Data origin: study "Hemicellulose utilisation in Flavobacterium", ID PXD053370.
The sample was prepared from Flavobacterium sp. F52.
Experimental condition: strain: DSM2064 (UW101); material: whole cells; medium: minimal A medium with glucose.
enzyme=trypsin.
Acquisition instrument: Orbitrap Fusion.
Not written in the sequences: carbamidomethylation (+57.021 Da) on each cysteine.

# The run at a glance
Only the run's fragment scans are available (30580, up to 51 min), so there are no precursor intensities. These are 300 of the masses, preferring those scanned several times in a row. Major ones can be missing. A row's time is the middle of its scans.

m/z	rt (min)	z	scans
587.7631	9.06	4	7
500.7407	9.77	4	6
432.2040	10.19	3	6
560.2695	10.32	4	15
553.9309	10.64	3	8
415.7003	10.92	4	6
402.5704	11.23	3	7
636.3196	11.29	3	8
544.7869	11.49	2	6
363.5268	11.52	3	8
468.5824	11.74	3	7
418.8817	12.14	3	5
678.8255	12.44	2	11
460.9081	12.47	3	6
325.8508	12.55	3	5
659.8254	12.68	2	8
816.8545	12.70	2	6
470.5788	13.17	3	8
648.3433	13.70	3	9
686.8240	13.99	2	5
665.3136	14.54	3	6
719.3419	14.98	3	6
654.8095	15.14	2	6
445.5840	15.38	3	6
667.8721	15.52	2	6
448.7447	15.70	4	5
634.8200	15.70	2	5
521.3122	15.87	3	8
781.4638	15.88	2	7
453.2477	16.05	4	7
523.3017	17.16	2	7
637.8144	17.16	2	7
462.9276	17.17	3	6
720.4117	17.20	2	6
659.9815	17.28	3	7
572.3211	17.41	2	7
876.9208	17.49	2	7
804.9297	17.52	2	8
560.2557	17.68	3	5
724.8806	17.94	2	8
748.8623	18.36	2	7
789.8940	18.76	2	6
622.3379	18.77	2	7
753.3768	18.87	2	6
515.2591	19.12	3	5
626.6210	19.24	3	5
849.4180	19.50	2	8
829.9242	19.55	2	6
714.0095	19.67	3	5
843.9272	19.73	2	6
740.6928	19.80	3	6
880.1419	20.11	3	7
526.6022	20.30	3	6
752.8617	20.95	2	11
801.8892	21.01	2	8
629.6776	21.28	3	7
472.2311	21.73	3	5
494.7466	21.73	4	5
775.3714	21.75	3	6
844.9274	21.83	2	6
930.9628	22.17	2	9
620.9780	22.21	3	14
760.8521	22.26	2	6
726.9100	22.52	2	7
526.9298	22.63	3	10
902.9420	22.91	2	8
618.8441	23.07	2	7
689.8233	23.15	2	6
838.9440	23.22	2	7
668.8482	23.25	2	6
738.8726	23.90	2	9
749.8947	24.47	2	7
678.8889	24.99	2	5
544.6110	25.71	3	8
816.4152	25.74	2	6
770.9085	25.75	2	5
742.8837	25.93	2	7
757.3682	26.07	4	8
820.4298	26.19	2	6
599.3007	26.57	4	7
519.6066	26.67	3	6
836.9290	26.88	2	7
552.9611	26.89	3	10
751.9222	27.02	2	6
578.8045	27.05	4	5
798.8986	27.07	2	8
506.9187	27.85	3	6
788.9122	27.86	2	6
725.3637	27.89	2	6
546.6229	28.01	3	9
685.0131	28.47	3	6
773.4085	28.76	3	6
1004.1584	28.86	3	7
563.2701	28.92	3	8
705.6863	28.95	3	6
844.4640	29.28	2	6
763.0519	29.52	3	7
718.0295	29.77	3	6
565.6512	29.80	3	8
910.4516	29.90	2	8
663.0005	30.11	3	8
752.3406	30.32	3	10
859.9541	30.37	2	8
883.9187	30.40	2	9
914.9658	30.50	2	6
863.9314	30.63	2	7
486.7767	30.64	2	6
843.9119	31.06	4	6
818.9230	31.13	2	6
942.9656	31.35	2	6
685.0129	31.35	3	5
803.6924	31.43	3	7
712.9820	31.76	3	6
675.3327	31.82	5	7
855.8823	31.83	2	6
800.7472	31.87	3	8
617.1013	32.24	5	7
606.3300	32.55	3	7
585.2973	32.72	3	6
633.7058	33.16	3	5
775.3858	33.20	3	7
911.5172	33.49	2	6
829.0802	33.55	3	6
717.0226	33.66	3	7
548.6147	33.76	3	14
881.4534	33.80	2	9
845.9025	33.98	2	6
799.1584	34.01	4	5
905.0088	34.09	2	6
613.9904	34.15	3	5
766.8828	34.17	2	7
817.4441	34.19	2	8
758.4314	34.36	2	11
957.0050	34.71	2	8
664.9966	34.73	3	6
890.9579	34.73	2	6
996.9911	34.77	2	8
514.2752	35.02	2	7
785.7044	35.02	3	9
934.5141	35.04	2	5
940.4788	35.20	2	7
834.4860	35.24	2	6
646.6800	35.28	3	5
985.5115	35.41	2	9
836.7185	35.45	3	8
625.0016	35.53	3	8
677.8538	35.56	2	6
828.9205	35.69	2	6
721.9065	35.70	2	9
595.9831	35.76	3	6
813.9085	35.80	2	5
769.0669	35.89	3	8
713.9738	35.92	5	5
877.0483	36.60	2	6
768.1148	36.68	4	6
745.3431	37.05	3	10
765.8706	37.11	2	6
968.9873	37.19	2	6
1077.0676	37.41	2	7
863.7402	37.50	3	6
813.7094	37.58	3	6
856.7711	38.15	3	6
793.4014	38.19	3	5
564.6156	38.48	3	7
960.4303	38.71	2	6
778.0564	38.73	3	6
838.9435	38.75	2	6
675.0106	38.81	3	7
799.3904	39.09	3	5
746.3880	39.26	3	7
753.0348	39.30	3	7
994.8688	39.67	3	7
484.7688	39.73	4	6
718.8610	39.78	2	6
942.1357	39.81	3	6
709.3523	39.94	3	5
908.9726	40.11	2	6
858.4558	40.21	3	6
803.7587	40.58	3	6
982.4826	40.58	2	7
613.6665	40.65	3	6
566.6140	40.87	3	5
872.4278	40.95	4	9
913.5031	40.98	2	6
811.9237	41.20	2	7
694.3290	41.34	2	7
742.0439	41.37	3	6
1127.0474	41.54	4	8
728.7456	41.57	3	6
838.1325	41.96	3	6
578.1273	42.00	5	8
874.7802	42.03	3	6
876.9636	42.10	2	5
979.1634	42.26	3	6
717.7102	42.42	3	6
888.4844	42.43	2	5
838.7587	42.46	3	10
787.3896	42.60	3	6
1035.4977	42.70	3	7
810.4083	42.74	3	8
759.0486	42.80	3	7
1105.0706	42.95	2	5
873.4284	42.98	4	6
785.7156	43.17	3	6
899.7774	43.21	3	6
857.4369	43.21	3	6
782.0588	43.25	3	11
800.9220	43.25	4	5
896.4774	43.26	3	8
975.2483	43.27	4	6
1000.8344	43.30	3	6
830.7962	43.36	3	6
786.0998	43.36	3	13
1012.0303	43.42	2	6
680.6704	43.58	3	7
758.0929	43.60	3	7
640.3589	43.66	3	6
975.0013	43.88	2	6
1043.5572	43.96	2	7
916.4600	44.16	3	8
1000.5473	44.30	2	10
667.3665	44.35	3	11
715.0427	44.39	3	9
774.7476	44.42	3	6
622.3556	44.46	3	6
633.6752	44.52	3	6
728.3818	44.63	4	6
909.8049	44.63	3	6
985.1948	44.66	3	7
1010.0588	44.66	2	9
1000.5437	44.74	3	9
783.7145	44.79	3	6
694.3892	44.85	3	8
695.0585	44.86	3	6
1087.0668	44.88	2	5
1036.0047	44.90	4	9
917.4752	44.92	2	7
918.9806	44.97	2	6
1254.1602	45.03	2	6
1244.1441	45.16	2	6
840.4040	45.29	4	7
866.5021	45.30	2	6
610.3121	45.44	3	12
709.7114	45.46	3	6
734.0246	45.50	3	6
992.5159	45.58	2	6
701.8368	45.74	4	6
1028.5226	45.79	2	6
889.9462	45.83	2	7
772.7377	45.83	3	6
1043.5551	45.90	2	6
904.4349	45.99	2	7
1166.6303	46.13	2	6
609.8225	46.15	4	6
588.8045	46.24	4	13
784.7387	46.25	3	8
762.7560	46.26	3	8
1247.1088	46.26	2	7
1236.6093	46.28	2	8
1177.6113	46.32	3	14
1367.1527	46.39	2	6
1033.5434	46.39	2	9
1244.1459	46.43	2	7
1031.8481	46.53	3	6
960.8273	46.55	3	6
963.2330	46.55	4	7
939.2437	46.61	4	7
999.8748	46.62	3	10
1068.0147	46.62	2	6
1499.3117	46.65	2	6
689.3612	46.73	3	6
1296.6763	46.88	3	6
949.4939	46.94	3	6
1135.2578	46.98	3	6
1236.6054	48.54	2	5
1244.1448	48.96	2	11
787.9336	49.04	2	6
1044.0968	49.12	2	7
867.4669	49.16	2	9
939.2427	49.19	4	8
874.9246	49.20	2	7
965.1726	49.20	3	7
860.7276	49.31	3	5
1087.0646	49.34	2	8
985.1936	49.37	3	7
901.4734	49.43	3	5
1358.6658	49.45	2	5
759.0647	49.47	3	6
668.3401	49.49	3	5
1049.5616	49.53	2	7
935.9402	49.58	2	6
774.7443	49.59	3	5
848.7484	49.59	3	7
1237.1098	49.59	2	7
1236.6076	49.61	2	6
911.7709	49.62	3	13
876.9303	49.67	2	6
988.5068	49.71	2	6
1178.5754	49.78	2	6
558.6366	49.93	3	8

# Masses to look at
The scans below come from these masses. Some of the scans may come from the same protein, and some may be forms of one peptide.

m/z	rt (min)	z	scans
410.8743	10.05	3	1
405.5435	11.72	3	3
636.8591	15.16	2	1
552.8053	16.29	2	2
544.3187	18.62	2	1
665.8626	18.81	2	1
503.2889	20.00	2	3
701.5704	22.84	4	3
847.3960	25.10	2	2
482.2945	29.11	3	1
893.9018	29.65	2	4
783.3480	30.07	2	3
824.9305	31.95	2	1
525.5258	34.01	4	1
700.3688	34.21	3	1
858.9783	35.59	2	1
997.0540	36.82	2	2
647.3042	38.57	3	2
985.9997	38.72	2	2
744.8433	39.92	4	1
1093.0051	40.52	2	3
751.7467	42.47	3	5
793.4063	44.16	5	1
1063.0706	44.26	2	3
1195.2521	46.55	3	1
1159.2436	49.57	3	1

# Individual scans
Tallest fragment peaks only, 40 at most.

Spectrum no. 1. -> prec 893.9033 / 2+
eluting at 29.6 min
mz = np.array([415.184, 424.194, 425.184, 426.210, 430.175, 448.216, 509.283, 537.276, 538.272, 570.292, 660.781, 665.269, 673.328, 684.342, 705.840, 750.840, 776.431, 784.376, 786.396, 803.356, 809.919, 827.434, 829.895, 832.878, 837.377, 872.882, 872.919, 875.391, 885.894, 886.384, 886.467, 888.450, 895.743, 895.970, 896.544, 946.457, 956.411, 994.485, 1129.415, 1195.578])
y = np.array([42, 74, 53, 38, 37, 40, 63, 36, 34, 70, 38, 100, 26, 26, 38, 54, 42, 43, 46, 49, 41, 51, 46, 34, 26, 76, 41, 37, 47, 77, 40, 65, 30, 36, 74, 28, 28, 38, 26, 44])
Annotation: y4 (448.216), y6 (665.269), y13^2 (750.840), b4 (424.194), b5 (537.276), b6 (684.342), b8 (994.485), a5 (509.283)
Top hit: NATHLFFYGAGCGTDR (confidence 0.90)
Source protein: BadF-type ATPase (BB050_03001, A0A1G5HCK7, Flavobacterium anhuiense)

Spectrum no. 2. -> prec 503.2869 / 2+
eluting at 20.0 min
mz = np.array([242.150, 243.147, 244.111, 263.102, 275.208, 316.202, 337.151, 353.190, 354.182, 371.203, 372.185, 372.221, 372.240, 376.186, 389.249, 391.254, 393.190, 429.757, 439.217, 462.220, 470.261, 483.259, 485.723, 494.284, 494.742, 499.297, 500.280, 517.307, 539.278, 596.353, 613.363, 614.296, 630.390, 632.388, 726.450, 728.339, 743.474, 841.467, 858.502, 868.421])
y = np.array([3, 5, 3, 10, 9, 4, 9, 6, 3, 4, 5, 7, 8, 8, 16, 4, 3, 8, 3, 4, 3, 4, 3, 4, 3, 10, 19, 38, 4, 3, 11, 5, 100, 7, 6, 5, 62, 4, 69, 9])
Annotation: y2 (275.208), y3 (389.249), y4 (517.307), y5 (630.390), y6 (743.474), y6^2 (372.240), y7 (858.502), y7^2 (429.757), b2 (263.102), b3 (376.186), y3-NH3 (372.221), y4-H2O (499.297), y4-NH3 (500.280), y5-NH3 (613.363), y6-NH3 (726.450), precursor-H2O^2 (494.284), int. LQ (242.150), int. QNK (371.203), int. DILQ (470.261)
Top hit: FDILQNKK (confidence 0.99)
Source protein: BadF-type ATPase (BB050_03001, A0A1G5HCK7, Flavobacterium anhuiense)

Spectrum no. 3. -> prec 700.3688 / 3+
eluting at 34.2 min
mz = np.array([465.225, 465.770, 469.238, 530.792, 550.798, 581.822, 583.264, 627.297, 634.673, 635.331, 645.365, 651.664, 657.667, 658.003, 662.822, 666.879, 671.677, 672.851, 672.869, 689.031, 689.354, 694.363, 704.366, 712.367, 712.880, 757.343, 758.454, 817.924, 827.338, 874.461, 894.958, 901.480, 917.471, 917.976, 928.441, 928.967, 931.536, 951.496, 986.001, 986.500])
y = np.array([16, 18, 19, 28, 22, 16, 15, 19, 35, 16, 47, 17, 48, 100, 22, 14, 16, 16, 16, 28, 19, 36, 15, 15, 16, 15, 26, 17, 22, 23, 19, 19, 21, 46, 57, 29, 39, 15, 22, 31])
Annotation: y10^2 (581.822), y16^2 (917.471), y17^2 (986.001), y17^3 (657.667), b8^2 (469.238), b12^2 (712.367), precursor-H2O^3 (694.363), y17^3 M+1 (658.003), y16^2 M+1 (917.976), y17^2 M+1 (986.500)
Top hit: KHSLVNEEMKNIIDGFPK (confidence 0.60)
Source protein: Citrate synthase (NU08_3090, A0A444VWD6, Flavobacterium anhuiense), if the peptide is right

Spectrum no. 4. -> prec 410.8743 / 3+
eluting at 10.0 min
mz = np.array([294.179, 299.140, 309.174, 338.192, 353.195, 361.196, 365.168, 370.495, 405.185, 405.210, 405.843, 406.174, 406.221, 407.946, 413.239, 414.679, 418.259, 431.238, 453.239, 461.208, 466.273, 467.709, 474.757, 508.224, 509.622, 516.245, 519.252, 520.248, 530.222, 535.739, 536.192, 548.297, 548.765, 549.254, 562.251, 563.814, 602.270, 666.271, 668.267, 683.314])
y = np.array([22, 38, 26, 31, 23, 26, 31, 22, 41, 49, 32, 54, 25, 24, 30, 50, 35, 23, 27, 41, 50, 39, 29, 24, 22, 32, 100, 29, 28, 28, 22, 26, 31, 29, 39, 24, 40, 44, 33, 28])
Annotation: y5 (666.271), b3 (353.195), b4 (466.273), y3-H2O (405.185)
Top hit: KHSLVNEEM[Oxidation]K (confidence 0.90)
Source protein: Citrate synthase (NU08_3090, A0A444VWD6, Flavobacterium anhuiense)

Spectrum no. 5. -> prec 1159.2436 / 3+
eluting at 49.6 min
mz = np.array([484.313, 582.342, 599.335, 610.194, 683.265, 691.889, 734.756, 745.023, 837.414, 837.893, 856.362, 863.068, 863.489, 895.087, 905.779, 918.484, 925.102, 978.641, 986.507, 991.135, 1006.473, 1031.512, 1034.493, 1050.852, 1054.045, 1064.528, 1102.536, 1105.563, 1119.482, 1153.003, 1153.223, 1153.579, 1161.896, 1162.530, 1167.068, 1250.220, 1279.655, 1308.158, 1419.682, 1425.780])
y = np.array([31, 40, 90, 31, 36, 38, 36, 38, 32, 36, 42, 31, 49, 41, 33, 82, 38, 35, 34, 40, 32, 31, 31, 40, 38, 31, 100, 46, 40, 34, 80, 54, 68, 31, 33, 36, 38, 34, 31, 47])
Annotation: nothing assigned
Top hit: no peptide assigned

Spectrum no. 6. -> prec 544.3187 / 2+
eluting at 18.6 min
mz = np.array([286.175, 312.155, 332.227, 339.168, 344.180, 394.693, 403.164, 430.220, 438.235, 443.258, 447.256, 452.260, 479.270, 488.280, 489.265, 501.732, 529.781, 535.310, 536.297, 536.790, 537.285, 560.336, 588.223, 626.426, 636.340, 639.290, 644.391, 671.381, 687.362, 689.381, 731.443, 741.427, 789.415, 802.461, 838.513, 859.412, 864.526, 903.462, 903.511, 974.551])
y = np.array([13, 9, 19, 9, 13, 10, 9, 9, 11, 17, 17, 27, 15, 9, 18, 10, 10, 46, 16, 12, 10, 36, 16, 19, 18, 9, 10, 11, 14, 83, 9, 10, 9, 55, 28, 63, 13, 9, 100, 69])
Annotation: y3 (332.227), y4 (447.256), y5 (560.336), y6 (689.381), y7 (802.461), y8 (903.511), y8^2 (452.260), y9 (974.551), b3 (286.175), y8-H2O^2 (443.258), y9-NH3^2 (479.270), precursor-H2O^2 (535.310), int. TLE (344.180)
Top hit: IATLEIDGKK (confidence 0.99)
Source protein: Citrate synthase (NU08_3090, A0A444VWD6, Flavobacterium anhuiense)

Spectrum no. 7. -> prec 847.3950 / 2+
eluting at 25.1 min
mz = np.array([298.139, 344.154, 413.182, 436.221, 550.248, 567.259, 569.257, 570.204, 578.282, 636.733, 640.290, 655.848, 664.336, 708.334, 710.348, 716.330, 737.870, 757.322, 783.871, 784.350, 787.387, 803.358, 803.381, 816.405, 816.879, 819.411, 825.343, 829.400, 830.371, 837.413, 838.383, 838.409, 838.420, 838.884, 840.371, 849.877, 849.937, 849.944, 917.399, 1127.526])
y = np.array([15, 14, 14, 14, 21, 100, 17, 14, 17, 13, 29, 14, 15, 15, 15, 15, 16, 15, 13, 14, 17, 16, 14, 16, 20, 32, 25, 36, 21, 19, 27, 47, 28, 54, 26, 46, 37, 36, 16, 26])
Annotation: y5 (640.290), y6 (803.358), y7 (917.399), y9 (1127.526), b5 (567.259), precursor-H2O^2 (838.383), precursor-NH3^2 (838.884)
Top hit: KSMGYPLNYYDNTK (confidence 0.90)
Source protein: Citrate synthase (NU08_3090, A0A444VWD6, Flavobacterium anhuiense)

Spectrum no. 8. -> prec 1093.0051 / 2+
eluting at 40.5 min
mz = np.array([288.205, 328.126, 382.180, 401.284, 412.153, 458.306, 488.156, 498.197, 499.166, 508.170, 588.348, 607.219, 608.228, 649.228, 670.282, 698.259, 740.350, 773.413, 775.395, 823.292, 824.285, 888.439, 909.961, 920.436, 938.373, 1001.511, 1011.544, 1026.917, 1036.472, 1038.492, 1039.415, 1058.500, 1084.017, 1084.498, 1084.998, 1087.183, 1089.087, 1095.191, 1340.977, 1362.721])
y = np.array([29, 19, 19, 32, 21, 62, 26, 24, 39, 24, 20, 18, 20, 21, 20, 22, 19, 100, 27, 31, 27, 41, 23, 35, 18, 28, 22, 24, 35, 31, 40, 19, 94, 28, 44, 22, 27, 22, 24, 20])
Annotation: y2 (288.205), y3 (401.284), y4 (458.306), y7 (773.413), y8 (888.439), y9 (1001.511), y12 (1362.721), y16^2 (920.436), b6 (607.219), b8 (823.292), b4-H2O (328.126), b5-H2O (488.156), precursor-H2O^2 (1084.017), precursor-NH3^2 (1084.498), precursor-NH3^2 M+1 (1084.998)
Top hit: NSGSCTSEITFLDGEEGILR (confidence 0.90)
Source protein: Citrate synthase (NU08_3090, A0A444VWD6, Flavobacterium anhuiense)

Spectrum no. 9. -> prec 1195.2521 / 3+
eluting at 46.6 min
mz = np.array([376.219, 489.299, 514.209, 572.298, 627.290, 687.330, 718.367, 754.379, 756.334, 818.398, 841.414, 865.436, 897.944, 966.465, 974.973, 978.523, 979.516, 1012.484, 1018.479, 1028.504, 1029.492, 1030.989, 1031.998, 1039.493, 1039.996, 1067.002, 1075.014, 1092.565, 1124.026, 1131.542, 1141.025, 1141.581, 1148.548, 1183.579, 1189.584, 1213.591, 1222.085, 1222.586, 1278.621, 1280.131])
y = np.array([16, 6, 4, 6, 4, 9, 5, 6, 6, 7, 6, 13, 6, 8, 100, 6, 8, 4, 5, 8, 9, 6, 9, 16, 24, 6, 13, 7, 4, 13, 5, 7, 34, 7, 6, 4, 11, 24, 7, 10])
Annotation: y4 (376.219), y5 (489.299), y8 (865.436), y9 (978.523), y10 (1092.565), y13^2 (718.367), y16^2 (897.944), y18^2 (974.973), y19^2 (1039.493), y20^2 (1075.014), y21^2 (1148.548), y22^2 (1222.085), y23^2 (1278.621), b6 (572.298), b7 (687.330), b10 (1028.504), b11 (1141.581), y18-NH3^2 (966.465), y19-NH3^2 (1030.989), precursor-NH3^3 (1189.584), int. PGNMN (514.209), int. PGNMNI (627.290), y19^2 M+1 (1039.996), y22^2 M+1 (1222.586)
Top hit: GVTNSLDNNILFFAEPGNMNIETNLDNFIASAK (confidence 0.90)

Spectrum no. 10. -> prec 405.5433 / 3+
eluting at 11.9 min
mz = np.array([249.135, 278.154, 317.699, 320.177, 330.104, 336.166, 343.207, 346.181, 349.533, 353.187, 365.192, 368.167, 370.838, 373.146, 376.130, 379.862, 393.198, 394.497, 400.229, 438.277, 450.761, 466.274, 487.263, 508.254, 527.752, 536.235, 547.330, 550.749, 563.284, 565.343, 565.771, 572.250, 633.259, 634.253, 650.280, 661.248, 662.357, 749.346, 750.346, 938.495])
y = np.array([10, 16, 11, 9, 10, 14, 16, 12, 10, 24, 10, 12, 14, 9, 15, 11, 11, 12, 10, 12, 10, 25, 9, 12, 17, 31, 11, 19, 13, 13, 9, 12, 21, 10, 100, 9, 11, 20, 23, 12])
Relative to scan 4, the neutral mass is about 15.99 Da lighter. Shared peaks include scan 4's b3 and b4. Moved by the same mass: that scan's y5 to 650.280.
Annotation: y2 (278.154), y4 (536.235), y5 (650.280), y6 (749.346), b3 (353.187), b4 (466.274), b5 (565.343), y5-NH3 (633.259), b2-NH3 (249.135), b3-NH3 (336.166), b5-H2O (547.330), b6-NH3 (662.357), a4 (438.277)
Top hit: KHSLVNEEMK (confidence 0.99)
Source protein: Citrate synthase (NU08_3090, A0A444VWD6, Flavobacterium anhuiense)

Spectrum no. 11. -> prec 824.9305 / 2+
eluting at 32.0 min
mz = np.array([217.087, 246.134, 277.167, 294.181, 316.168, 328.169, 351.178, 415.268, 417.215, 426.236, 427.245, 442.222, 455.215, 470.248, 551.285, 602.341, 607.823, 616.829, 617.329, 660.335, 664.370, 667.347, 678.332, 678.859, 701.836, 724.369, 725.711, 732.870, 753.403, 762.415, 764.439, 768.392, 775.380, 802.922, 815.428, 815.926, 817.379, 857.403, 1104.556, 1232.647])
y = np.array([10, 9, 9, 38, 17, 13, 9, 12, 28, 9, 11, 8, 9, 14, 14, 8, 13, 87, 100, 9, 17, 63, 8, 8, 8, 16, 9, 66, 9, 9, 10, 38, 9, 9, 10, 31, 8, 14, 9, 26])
Annotation: y2 (294.181), y5 (551.285), y6 (664.370), y11 (1232.647), y11^2 (616.829), y12^2 (667.347), y13^2 (732.870), y14^2 (768.392), b3 (316.168), b4 (417.215), y11-H2O^2 (607.823), y13-NH3^2 (724.369), precursor-H2O^2 (815.926), y11^2 M+1 (617.329)
Top hit: IAMTPEDKVLAADFK (confidence 0.99)

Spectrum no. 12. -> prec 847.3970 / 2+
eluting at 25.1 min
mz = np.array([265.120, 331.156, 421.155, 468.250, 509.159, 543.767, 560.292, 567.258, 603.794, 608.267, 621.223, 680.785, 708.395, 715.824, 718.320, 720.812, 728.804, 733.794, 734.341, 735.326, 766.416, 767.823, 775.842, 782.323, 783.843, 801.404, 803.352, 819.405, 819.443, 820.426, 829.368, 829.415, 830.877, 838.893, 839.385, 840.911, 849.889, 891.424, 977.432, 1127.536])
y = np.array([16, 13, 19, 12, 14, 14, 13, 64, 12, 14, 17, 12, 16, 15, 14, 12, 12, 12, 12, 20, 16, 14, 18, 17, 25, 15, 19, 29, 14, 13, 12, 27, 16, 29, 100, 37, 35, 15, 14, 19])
Same precursor as scan 7 and at about the same time. The peaks in common include that scan's b5, y6 and y9.
Annotation: y6 (803.352), y9 (1127.536), b5 (567.258), b8 (891.424), precursor-NH3^2 (838.893)
Top hit: KSMGYPLNYYDNTK (confidence 0.60)
Source protein: Citrate synthase (NU08_3090, A0A444VWD6, Flavobacterium anhuiense), if the peptide is right

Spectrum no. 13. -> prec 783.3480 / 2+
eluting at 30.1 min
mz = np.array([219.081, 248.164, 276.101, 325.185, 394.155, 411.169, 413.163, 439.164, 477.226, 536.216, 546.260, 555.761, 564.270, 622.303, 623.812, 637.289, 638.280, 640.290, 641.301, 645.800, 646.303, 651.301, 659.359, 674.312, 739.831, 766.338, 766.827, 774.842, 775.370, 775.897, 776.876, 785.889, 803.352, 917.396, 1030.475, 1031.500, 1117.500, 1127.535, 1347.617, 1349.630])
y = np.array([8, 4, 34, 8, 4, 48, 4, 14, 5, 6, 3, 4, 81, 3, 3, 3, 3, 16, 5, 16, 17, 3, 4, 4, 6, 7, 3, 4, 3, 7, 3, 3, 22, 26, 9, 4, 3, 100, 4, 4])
Compared with scan 7, this peptide measures about 128.09 Da lighter. Shared peaks include scan 7's y5, y6, y7 and y9. Moved by the same mass: that scan's b5 to 439.164 (b4 here).
Annotation: y4 (477.226), y5 (640.290), y6 (803.352), y7 (917.396), y8 (1030.475), y9 (1127.535), y9^2 (564.270), y10^2 (645.800), y11 (1347.617), y11^2 (674.312), y12^2 (739.831), b2 (219.081), b3 (276.101), b4 (439.164), b5 (536.216), y9-NH3^2 (555.761), y10-NH3^2 (637.289), a4 (411.169), precursor-NH3^2 (774.842), int. PLN (325.185), int. PLNYYD (766.338), y10^2 M+1 (646.303)
Top hit: SMGYPLNYYDNTK (confidence 0.99)
Source protein: Citrate synthase (NU08_3090, A0A444VWD6, Flavobacterium anhuiense)

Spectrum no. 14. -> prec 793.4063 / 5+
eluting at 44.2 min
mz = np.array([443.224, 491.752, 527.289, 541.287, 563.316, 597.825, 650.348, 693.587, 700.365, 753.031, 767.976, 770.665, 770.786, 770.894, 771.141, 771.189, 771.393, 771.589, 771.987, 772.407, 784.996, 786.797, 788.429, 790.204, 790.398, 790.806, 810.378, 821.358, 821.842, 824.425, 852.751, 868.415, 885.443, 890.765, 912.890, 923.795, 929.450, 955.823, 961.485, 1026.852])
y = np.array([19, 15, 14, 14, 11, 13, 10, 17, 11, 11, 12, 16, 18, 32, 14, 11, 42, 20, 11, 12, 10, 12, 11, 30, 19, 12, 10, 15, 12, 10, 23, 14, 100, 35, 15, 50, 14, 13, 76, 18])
Annotation: y5 (563.316), y6 (650.348), y7 (810.378), y14^2 (821.358), y23^3 (890.765), y24^3 (923.795), y25^3 (961.485), y27^3 (1026.852), y35^5 (770.786), b7 (700.365), b8 (771.393), b9 (885.443), b9-NH3 (868.415)
Top hit: LPTGPYAANPVIVN[Deamidated]ALDKLFILHADHEQNCSTSTVR (confidence 0.30) or LPTGPYAANPVIVNALDKLFILHADHEQNCSTSTVR selected as M+1 (confidence 0.25) or LPTGPYAANPVIVNALDKLFILHADHEQN[Deamidated]CSTSTVR (confidence 0.20)
Source protein: Citrate synthase (NU08_3090, A0A444VWD6, Flavobacterium anhuiense), if the peptide is right

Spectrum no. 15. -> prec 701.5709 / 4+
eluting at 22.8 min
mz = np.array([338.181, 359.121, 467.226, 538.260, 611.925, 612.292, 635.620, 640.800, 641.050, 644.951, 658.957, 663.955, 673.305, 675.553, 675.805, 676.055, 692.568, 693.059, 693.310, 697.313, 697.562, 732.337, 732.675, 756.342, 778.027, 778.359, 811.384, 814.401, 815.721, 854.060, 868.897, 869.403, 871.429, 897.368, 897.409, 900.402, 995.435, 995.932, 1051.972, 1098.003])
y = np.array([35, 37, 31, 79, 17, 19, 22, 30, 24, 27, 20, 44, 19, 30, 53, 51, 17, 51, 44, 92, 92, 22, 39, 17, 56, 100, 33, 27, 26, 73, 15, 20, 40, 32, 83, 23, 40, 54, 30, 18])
Annotation: y2 (338.181), y3 (467.226), y4 (538.260), y6 (814.401), y7 (871.429), y13^2 (811.384), y14^2 (868.897), y15^2 (897.409), y19^2 (1098.003), y19^3 (732.337), y20^3 (778.027), y21^3 (815.721), y22^3 (854.060), y22^4 (640.800), b3 (359.121), b8 (897.368), b16^3 (611.925), b17^3 (644.951), b18^2 (995.435), b18^3 (663.955), b19^2 (1051.972), precursor-NH3^4 (697.313), y22^4 M+1 (641.050), precursor-NH3^4 M+1 (697.562), y19^3 M+1 (732.675), y20^3 M+1 (778.359), y14^2 M+1 (869.403), b18^2 M+1 (995.932)
Top hit: NEDIHSSNIGDHDRENVGIYAEYR (confidence 0.99)

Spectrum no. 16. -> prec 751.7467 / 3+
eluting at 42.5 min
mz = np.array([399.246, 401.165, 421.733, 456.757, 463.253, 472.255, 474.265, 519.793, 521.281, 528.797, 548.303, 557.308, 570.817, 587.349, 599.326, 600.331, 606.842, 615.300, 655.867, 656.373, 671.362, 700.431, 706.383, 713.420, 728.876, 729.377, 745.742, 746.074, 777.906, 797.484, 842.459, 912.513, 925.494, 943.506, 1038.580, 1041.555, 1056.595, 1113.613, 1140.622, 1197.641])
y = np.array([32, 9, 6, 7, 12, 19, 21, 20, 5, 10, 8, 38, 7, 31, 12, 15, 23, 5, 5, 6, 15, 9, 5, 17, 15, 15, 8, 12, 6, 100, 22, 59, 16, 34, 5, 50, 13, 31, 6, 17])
Annotation: y4 (474.265), y5 (587.349), y6 (700.431), y7 (797.484), y7^2 (399.246), y8 (912.513), y8^2 (456.757), y9 (1041.555), y9^2 (521.281), y10 (1140.622), y10^2 (570.817), y11 (1197.641), y11^2 (599.326), y12^2 (655.867), y13^2 (706.383), b6 (600.331), b7 (713.420), b8 (842.459), b8^2 (421.733), b9 (943.506), b9^2 (472.255), b10 (1056.595), b10^2 (528.797), b11 (1113.613), b11^2 (557.308), b12^2 (606.842), b13^2 (671.362), b14^2 (728.876), b9-H2O (925.494), b9-H2O^2 (463.253), b10-H2O (1038.580), b10-H2O^2 (519.793), b11-H2O^2 (548.303), precursor-H2O^3 (745.742), precursor-NH3^3 (746.074), int. GVED (401.165), y12^2 M+1 (656.373), b14^2 M+1 (729.377)
Top hit: KAATEVLETLGVEDPILDIAR (confidence 0.99)
Source protein: Citrate synthase (NU08_3090, A0A444VWD6, Flavobacterium anhuiense)

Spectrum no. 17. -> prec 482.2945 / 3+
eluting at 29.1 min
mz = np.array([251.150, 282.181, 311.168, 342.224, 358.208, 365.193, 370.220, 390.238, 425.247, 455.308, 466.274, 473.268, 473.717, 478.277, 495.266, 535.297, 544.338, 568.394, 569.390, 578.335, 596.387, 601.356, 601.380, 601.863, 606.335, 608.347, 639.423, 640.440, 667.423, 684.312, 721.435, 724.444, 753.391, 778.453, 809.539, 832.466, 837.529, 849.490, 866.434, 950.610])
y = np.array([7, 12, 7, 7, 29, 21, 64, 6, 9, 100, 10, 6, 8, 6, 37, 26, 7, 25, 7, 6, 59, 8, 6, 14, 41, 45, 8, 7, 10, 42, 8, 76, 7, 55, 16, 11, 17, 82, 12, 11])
Annotation: y3 (358.208), y4 (495.266), y5 (608.347), y6 (721.435), y7 (778.453), y8 (849.490), y8^2 (425.247), b3 (370.220), b5 (596.387), b6 (667.423), b7 (724.444), b8 (837.529), b9 (950.610), b10^2 (544.338), b11^2 (601.356), y8-NH3 (832.466), b4-NH3 (466.274), a3 (342.224), a5 (568.394), int. LH (251.150), int. LHN (365.193), int. ILHN (478.277)
Top hit: RVNLIAGILHNPK (confidence 0.99)
Source protein: ABC transporter ATP-binding protein YbhF (ybhF, A0AAC9CZE5, Flavobacterium anhuiense)

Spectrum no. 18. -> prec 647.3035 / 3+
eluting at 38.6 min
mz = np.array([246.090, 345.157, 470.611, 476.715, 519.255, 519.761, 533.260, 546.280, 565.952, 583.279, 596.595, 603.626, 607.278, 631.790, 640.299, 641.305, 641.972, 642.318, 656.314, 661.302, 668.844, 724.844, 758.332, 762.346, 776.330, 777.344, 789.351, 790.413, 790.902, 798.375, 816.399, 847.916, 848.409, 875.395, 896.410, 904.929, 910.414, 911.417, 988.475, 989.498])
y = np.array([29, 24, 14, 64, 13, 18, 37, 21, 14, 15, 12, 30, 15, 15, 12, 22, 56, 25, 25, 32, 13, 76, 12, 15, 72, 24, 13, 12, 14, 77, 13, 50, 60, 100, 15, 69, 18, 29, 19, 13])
Annotation: y4 (546.280), y5 (661.302), y6 (776.330), y7 (875.395), y8 (988.475), y10^2 (656.314), y11^2 (724.844), y12^2 (798.375), y13^2 (847.916), y14^2 (904.929), y14^3 (603.626), b2 (246.090), b3 (345.157), b7^2 (476.715), b8^2 (533.260), b10^2 (640.299), y14-NH3^2 (896.410), b10-NH3^2 (631.790), precursor-H2O^3 (641.305)
Top hit: MNVFHWHLVDDQGWR (confidence 0.99)
Source protein: Hexosaminidase (SAMN02927916_2559, A0ABY0LSI7, Flavobacterium anhuiense)

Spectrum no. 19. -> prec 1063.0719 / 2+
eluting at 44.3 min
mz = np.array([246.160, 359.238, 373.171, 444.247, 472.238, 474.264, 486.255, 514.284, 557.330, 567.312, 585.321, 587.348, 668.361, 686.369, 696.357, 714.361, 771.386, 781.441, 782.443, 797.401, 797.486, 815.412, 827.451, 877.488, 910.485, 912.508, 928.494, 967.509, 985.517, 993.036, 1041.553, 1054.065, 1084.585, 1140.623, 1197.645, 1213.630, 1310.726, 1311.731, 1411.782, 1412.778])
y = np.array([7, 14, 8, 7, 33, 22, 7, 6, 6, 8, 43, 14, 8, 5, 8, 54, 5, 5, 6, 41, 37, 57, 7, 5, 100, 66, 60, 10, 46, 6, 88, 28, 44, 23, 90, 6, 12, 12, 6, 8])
Against scan 16, this peptide measures about 128.09 Da lighter. Recurring here: that scan's y4, y5, y7, y8, y9, y10 and y11. Shifted by that mass: scan 16's b6 to 472.238 (b5 here), b7 to 585.321 (b6 here), b8 to 714.361 (b7 here), b9 to 815.412 (b8 here), b10 to 928.494 (b9 here).
Annotation: y3 (359.238), y4 (474.264), y5 (587.348), y7 (797.486), y8 (912.508), y9 (1041.553), y10 (1140.623), y11 (1197.645), y12 (1310.726), y13 (1411.782), y15^2 (827.451), b4 (373.171), b5 (472.238), b6 (585.321), b7 (714.361), b8 (815.412), b9 (928.494), b10 (985.517), b11 (1084.585), b12 (1213.630), b6-H2O (567.312), b7-H2O (696.357), b8-H2O (797.401), b9-H2O (910.485), b10-H2O (967.509), a5 (444.247), a6 (557.330), a7 (686.369), precursor-H2O^2 (1054.065), y12 M+1 (1311.731), y13 M+1 (1412.778)
Top hit: AATEVLETLGVEDPILDIAR (confidence 0.99)
Source protein: Citrate synthase (NU08_3090, A0A444VWD6, Flavobacterium anhuiense)

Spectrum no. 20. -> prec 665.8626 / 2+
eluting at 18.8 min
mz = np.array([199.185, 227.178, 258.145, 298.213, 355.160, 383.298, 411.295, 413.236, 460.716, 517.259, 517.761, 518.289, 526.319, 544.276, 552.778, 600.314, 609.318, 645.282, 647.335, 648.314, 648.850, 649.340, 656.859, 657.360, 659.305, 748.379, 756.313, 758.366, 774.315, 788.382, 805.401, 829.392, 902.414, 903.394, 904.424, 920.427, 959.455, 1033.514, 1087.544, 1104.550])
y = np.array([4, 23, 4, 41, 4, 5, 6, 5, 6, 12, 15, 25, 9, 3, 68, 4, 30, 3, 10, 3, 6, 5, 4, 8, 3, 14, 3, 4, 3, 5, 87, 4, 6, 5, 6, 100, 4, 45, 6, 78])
Annotation: y9 (1104.550), y9^2 (552.778), y10^2 (609.318), b2 (227.178), y2-H2O (258.145), y5-NH3 (645.282), y7-H2O (829.392), y9-NH3 (1087.544), y9-NH3^2 (544.276), y10-H2O^2 (600.314), precursor-H2O^2 (656.859), precursor-NH3^2 (657.360)
Top hit: LIKEGKEQEEK (confidence 0.60)

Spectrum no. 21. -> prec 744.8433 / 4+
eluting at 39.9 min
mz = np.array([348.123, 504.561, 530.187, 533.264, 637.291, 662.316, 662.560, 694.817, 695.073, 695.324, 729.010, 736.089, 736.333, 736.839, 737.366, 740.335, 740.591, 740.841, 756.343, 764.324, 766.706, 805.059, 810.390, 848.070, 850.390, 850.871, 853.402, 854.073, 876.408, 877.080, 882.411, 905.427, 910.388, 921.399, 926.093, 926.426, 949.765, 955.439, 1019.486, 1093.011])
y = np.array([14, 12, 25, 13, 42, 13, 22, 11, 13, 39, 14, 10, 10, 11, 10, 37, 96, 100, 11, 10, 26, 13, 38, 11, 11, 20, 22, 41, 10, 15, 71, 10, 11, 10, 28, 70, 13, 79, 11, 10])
Annotation: y4 (533.264), y7 (910.388), y10^2 (637.291), y12^2 (756.343), y12^3 (504.561), y16^2 (955.439), y17^2 (1019.486), y18^2 (1093.011), y18^3 (729.010), y19^3 (766.706), y20^3 (810.390), y21^3 (853.402), y22^3 (882.411), y23^3 (926.093), y23^4 (694.817), y24^3 (949.765), b5-H2O (530.187), precursor-H2O^4 (740.335), precursor-NH3^4 (740.591), int. MSE (348.123), y23^4 M+1 (695.073), y23^4 M+2 (695.324), precursor-NH3^4 M+1 (740.841), y23^3 M+1 (926.426)
Top hit: EAMSEMIFKPLGMTHTYVFDDDKDR (confidence 0.99)
Source protein: CubicO group peptidase, beta-lactamase class C family (pbpE, A0AAC9D3A8, Flavobacterium anhuiense)

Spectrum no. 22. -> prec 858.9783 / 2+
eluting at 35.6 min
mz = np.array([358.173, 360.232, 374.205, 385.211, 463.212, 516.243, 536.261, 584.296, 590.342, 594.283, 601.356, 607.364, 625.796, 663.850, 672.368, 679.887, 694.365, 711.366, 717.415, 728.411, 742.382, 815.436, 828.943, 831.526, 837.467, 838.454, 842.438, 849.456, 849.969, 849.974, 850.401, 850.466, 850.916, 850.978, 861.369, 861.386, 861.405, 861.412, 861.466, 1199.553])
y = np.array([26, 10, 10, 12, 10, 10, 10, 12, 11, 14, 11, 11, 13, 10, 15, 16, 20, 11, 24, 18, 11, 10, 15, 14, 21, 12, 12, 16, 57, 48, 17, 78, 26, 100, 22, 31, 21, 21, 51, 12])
Annotation: nothing assigned
Top hit: no peptide assigned

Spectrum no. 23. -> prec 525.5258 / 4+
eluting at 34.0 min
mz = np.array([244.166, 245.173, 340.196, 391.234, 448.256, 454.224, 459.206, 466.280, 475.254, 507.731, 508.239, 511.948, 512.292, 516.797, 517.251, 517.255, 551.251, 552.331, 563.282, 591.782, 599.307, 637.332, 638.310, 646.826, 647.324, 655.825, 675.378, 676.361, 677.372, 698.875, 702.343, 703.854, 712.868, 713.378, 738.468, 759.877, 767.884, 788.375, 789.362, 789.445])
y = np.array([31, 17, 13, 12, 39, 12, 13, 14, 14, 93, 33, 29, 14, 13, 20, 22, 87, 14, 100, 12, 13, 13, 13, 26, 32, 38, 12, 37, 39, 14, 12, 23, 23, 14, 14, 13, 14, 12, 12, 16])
Annotation: y2 (244.166), y3 (391.234), y4 (448.256), y5 (563.282), y6 (676.361), y7 (789.445), y13^2 (767.884), b4 (466.280), b6^2 (340.196), b11^2 (655.825), b12^3 (475.254), y11-H2O^2 (637.332), y12-NH3^2 (702.343), b11-H2O^2 (646.826), b11-NH3^2 (647.324), b12-NH3^2 (703.854)
Top hit: KHSLVNEEMKNIIDGFPK (confidence 0.99)
Source protein: Citrate synthase (NU08_3090, A0A444VWD6, Flavobacterium anhuiense)

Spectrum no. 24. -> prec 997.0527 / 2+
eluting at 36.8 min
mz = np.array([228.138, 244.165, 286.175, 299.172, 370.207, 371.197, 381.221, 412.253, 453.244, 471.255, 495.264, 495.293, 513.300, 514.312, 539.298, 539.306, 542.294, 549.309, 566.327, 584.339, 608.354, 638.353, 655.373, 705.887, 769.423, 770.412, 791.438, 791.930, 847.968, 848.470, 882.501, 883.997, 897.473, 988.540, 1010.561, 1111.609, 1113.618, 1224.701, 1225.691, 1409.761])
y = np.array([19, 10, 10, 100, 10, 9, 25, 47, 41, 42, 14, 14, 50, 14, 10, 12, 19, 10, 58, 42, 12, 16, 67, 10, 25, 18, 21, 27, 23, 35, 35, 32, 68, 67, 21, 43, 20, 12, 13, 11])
Annotation: y2 (244.165), y3 (381.221), y4 (495.264), y5 (608.354), y8 (897.473), y9 (1010.561), y10 (1111.609), y11 (1224.701), y13 (1409.761), y15^2 (791.438), y16^2 (847.968), b2 (228.138), b3 (299.172), b4 (412.253), b5 (513.300), b6 (584.339), b7 (655.373), b8 (769.423), b9 (882.501), b5-H2O (495.293), b6-H2O (566.327), b7-NH3 (638.353), precursor-NH3^2 (988.540), int. AIT (286.175), int. AANL (370.207), y16^2 M+1 (848.470)
Top hit: NIAITAANLTISTTINHPK (confidence 0.99)

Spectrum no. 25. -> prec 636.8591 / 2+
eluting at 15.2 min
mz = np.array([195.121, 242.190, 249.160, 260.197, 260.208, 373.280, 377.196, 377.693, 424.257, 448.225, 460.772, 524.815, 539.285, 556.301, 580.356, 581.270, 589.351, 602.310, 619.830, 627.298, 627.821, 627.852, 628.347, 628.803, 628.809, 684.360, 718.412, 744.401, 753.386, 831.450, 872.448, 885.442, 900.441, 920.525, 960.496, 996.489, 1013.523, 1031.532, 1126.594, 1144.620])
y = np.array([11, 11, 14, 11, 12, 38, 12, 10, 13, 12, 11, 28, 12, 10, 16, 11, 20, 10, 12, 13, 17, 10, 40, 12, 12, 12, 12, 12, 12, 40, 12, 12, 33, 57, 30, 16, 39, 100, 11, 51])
Annotation: y2 (260.197), y3 (373.280), y5 (589.351), y7 (831.450), y8 (960.496), y9 (1031.532), y10 (1144.620), b2 (242.190), b5 (556.301), b6 (684.360), b8 (900.441), b9 (1013.523), b10 (1126.594), b4-H2O (424.257), b5-NH3 (539.285), b7-H2O (753.386), b7-H2O^2 (377.196), b7-NH3^2 (377.693), b9-NH3 (996.489), a8 (872.448), precursor-H2O^2 (627.852), precursor-NH3^2 (628.347)
Top hit: KLAENQSEIIK (confidence 0.99)

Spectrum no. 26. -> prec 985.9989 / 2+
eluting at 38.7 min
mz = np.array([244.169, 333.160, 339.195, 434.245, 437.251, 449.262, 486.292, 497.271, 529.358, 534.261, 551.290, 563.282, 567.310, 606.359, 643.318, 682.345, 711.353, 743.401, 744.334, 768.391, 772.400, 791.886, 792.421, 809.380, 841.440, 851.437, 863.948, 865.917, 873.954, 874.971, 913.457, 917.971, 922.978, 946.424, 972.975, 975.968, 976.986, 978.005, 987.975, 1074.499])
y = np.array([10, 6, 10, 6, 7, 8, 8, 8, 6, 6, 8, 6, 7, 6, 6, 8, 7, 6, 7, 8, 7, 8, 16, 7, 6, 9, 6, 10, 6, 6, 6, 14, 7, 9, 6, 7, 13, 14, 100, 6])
Annotation: y2 (244.169), y5 (563.282), y15^2 (873.954), b4 (437.251), b5 (551.290), b7 (809.380), b5-NH3 (534.261), precursor-H2O^2 (976.986)
Top hit: HSLVNEEMKNIIDGFPK (confidence 0.90)
Source protein: Citrate synthase (NU08_3090, A0A444VWD6, Flavobacterium anhuiense)

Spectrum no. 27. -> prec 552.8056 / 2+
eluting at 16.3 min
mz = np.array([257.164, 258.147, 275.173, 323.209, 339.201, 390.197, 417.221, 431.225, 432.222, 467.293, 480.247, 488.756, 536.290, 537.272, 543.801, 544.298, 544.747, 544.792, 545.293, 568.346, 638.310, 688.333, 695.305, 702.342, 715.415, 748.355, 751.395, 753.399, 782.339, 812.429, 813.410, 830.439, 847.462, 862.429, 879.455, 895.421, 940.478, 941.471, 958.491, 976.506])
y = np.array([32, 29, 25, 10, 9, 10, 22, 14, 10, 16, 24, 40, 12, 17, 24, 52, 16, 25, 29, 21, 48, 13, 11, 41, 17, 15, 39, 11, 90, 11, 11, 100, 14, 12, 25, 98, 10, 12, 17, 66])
Annotation: y2 (275.173), y3 (390.197), y4 (537.272), y5 (638.310), y6 (751.395), y7 (879.455), y8 (976.506), y8^2 (488.756), b4 (467.293), b5 (568.346), b6 (715.415), b7 (830.439), b8 (958.491), y2-NH3 (258.147), y7-NH3 (862.429), y7-H2O^2 (431.225), y8-NH3^2 (480.247), b7-H2O (812.429), b7-NH3 (813.410), b8-H2O (940.478), b8-NH3 (941.471), precursor-H2O^2 (543.801), precursor-NH3^2 (544.298), int. PQL (339.201), int. PQLTFD (702.342)
Top hit: KPQLTFDQK (confidence 0.99)

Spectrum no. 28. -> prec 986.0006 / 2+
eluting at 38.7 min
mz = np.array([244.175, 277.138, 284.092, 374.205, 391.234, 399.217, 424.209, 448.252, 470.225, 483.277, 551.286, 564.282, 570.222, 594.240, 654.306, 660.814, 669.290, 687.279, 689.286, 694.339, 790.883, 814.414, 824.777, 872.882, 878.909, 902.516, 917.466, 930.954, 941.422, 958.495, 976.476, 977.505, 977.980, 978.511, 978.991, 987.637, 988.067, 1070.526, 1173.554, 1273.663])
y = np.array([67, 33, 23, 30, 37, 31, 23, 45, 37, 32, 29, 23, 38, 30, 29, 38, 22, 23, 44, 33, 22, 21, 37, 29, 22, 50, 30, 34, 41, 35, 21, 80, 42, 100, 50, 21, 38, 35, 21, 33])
Annotation: y3 (391.234), y4 (448.252), y16^2 (917.466), b5 (551.286), b14^2 (790.883), y3-NH3 (374.205), y11-H2O (1273.663), int. IIDG (399.217)
Top hit: HSLVNEEMKNIIDGFPK (confidence 0.90)
Source protein: Citrate synthase (NU08_3090, A0A444VWD6, Flavobacterium anhuiense)

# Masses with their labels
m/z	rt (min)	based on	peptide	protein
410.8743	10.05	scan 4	KHSLVNEEM[Oxidation]K	Citrate synthase (A0A444VWD6)
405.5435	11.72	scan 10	KHSLVNEEMK	Citrate synthase (A0A444VWD6)
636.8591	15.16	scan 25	KLAENQSEIIK	-
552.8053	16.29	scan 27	KPQLTFDQK	-
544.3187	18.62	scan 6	IATLEIDGKK	Citrate synthase (A0A444VWD6)
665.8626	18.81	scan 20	LIKEGKEQEEK (uncertain)	-
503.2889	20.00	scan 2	FDILQNKK	BadF-type ATPase (A0A1G5HCK7)
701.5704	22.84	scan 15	NEDIHSSNIGDHDRENVGIYAEYR	-
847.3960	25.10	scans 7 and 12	KSMGYPLNYYDNTK	Citrate synthase (A0A444VWD6)
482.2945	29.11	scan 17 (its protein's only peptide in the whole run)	RVNLIAGILHNPK	ybhF (rests on one peptide)
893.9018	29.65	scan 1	NATHLFFYGAGCGTDR	BadF-type ATPase (A0A1G5HCK7)
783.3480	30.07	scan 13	SMGYPLNYYDNTK	Citrate synthase (A0A444VWD6)
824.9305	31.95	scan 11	IAMTPEDKVLAADFK	-
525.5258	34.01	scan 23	KHSLVNEEMKNIIDGFPK	Citrate synthase (A0A444VWD6)
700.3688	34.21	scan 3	KHSLVNEEMKNIIDGFPK (uncertain)	Citrate synthase (A0A444VWD6), if the peptide is right
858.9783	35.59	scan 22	not assigned	-
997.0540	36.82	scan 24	NIAITAANLTISTTINHPK	-
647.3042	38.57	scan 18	MNVFHWHLVDDQGWR	Hexosaminidase (A0ABY0LSI7)
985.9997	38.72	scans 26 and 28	HSLVNEEMKNIIDGFPK	Citrate synthase (A0A444VWD6)
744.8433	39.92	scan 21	EAMSEMIFKPLGMTHTYVFDDDKDR	pbpE
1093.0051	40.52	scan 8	NSGSCTSEITFLDGEEGILR	Citrate synthase (A0A444VWD6)
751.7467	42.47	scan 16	KAATEVLETLGVEDPILDIAR	Citrate synthase (A0A444VWD6)
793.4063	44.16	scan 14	LPTGPYAANPVIVN[Deamidated]ALDKLFILHADHEQNCSTSTVR (only a guess)	Citrate synthase (A0A444VWD6), if the peptide is right
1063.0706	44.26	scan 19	AATEVLETLGVEDPILDIAR	Citrate synthase (A0A444VWD6)
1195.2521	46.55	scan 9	GVTNSLDNNILFFAEPGNMNIETNLDNFIASAK	-
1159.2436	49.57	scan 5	not assigned	-

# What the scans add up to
- Scans 1 and 2: 2 peptides of BadF-type ATPase (BB050_03001, A0A1G5HCK7, Flavobacterium anhuiense). These scans cover residues 50-73 of its 283 residues.
- Scans 4, 6, 7, 8, 10, 13, 16, 19, 23, 26 and 28: 9 peptides of Citrate synthase (NU08_3090, A0A444VWD6, Flavobacterium anhuiense). These scans cover residues 4-13, 48-67, 109-126, 178-191 and 321-341 of its 425 residues. Scans 3, 12 and 14 may belong here too.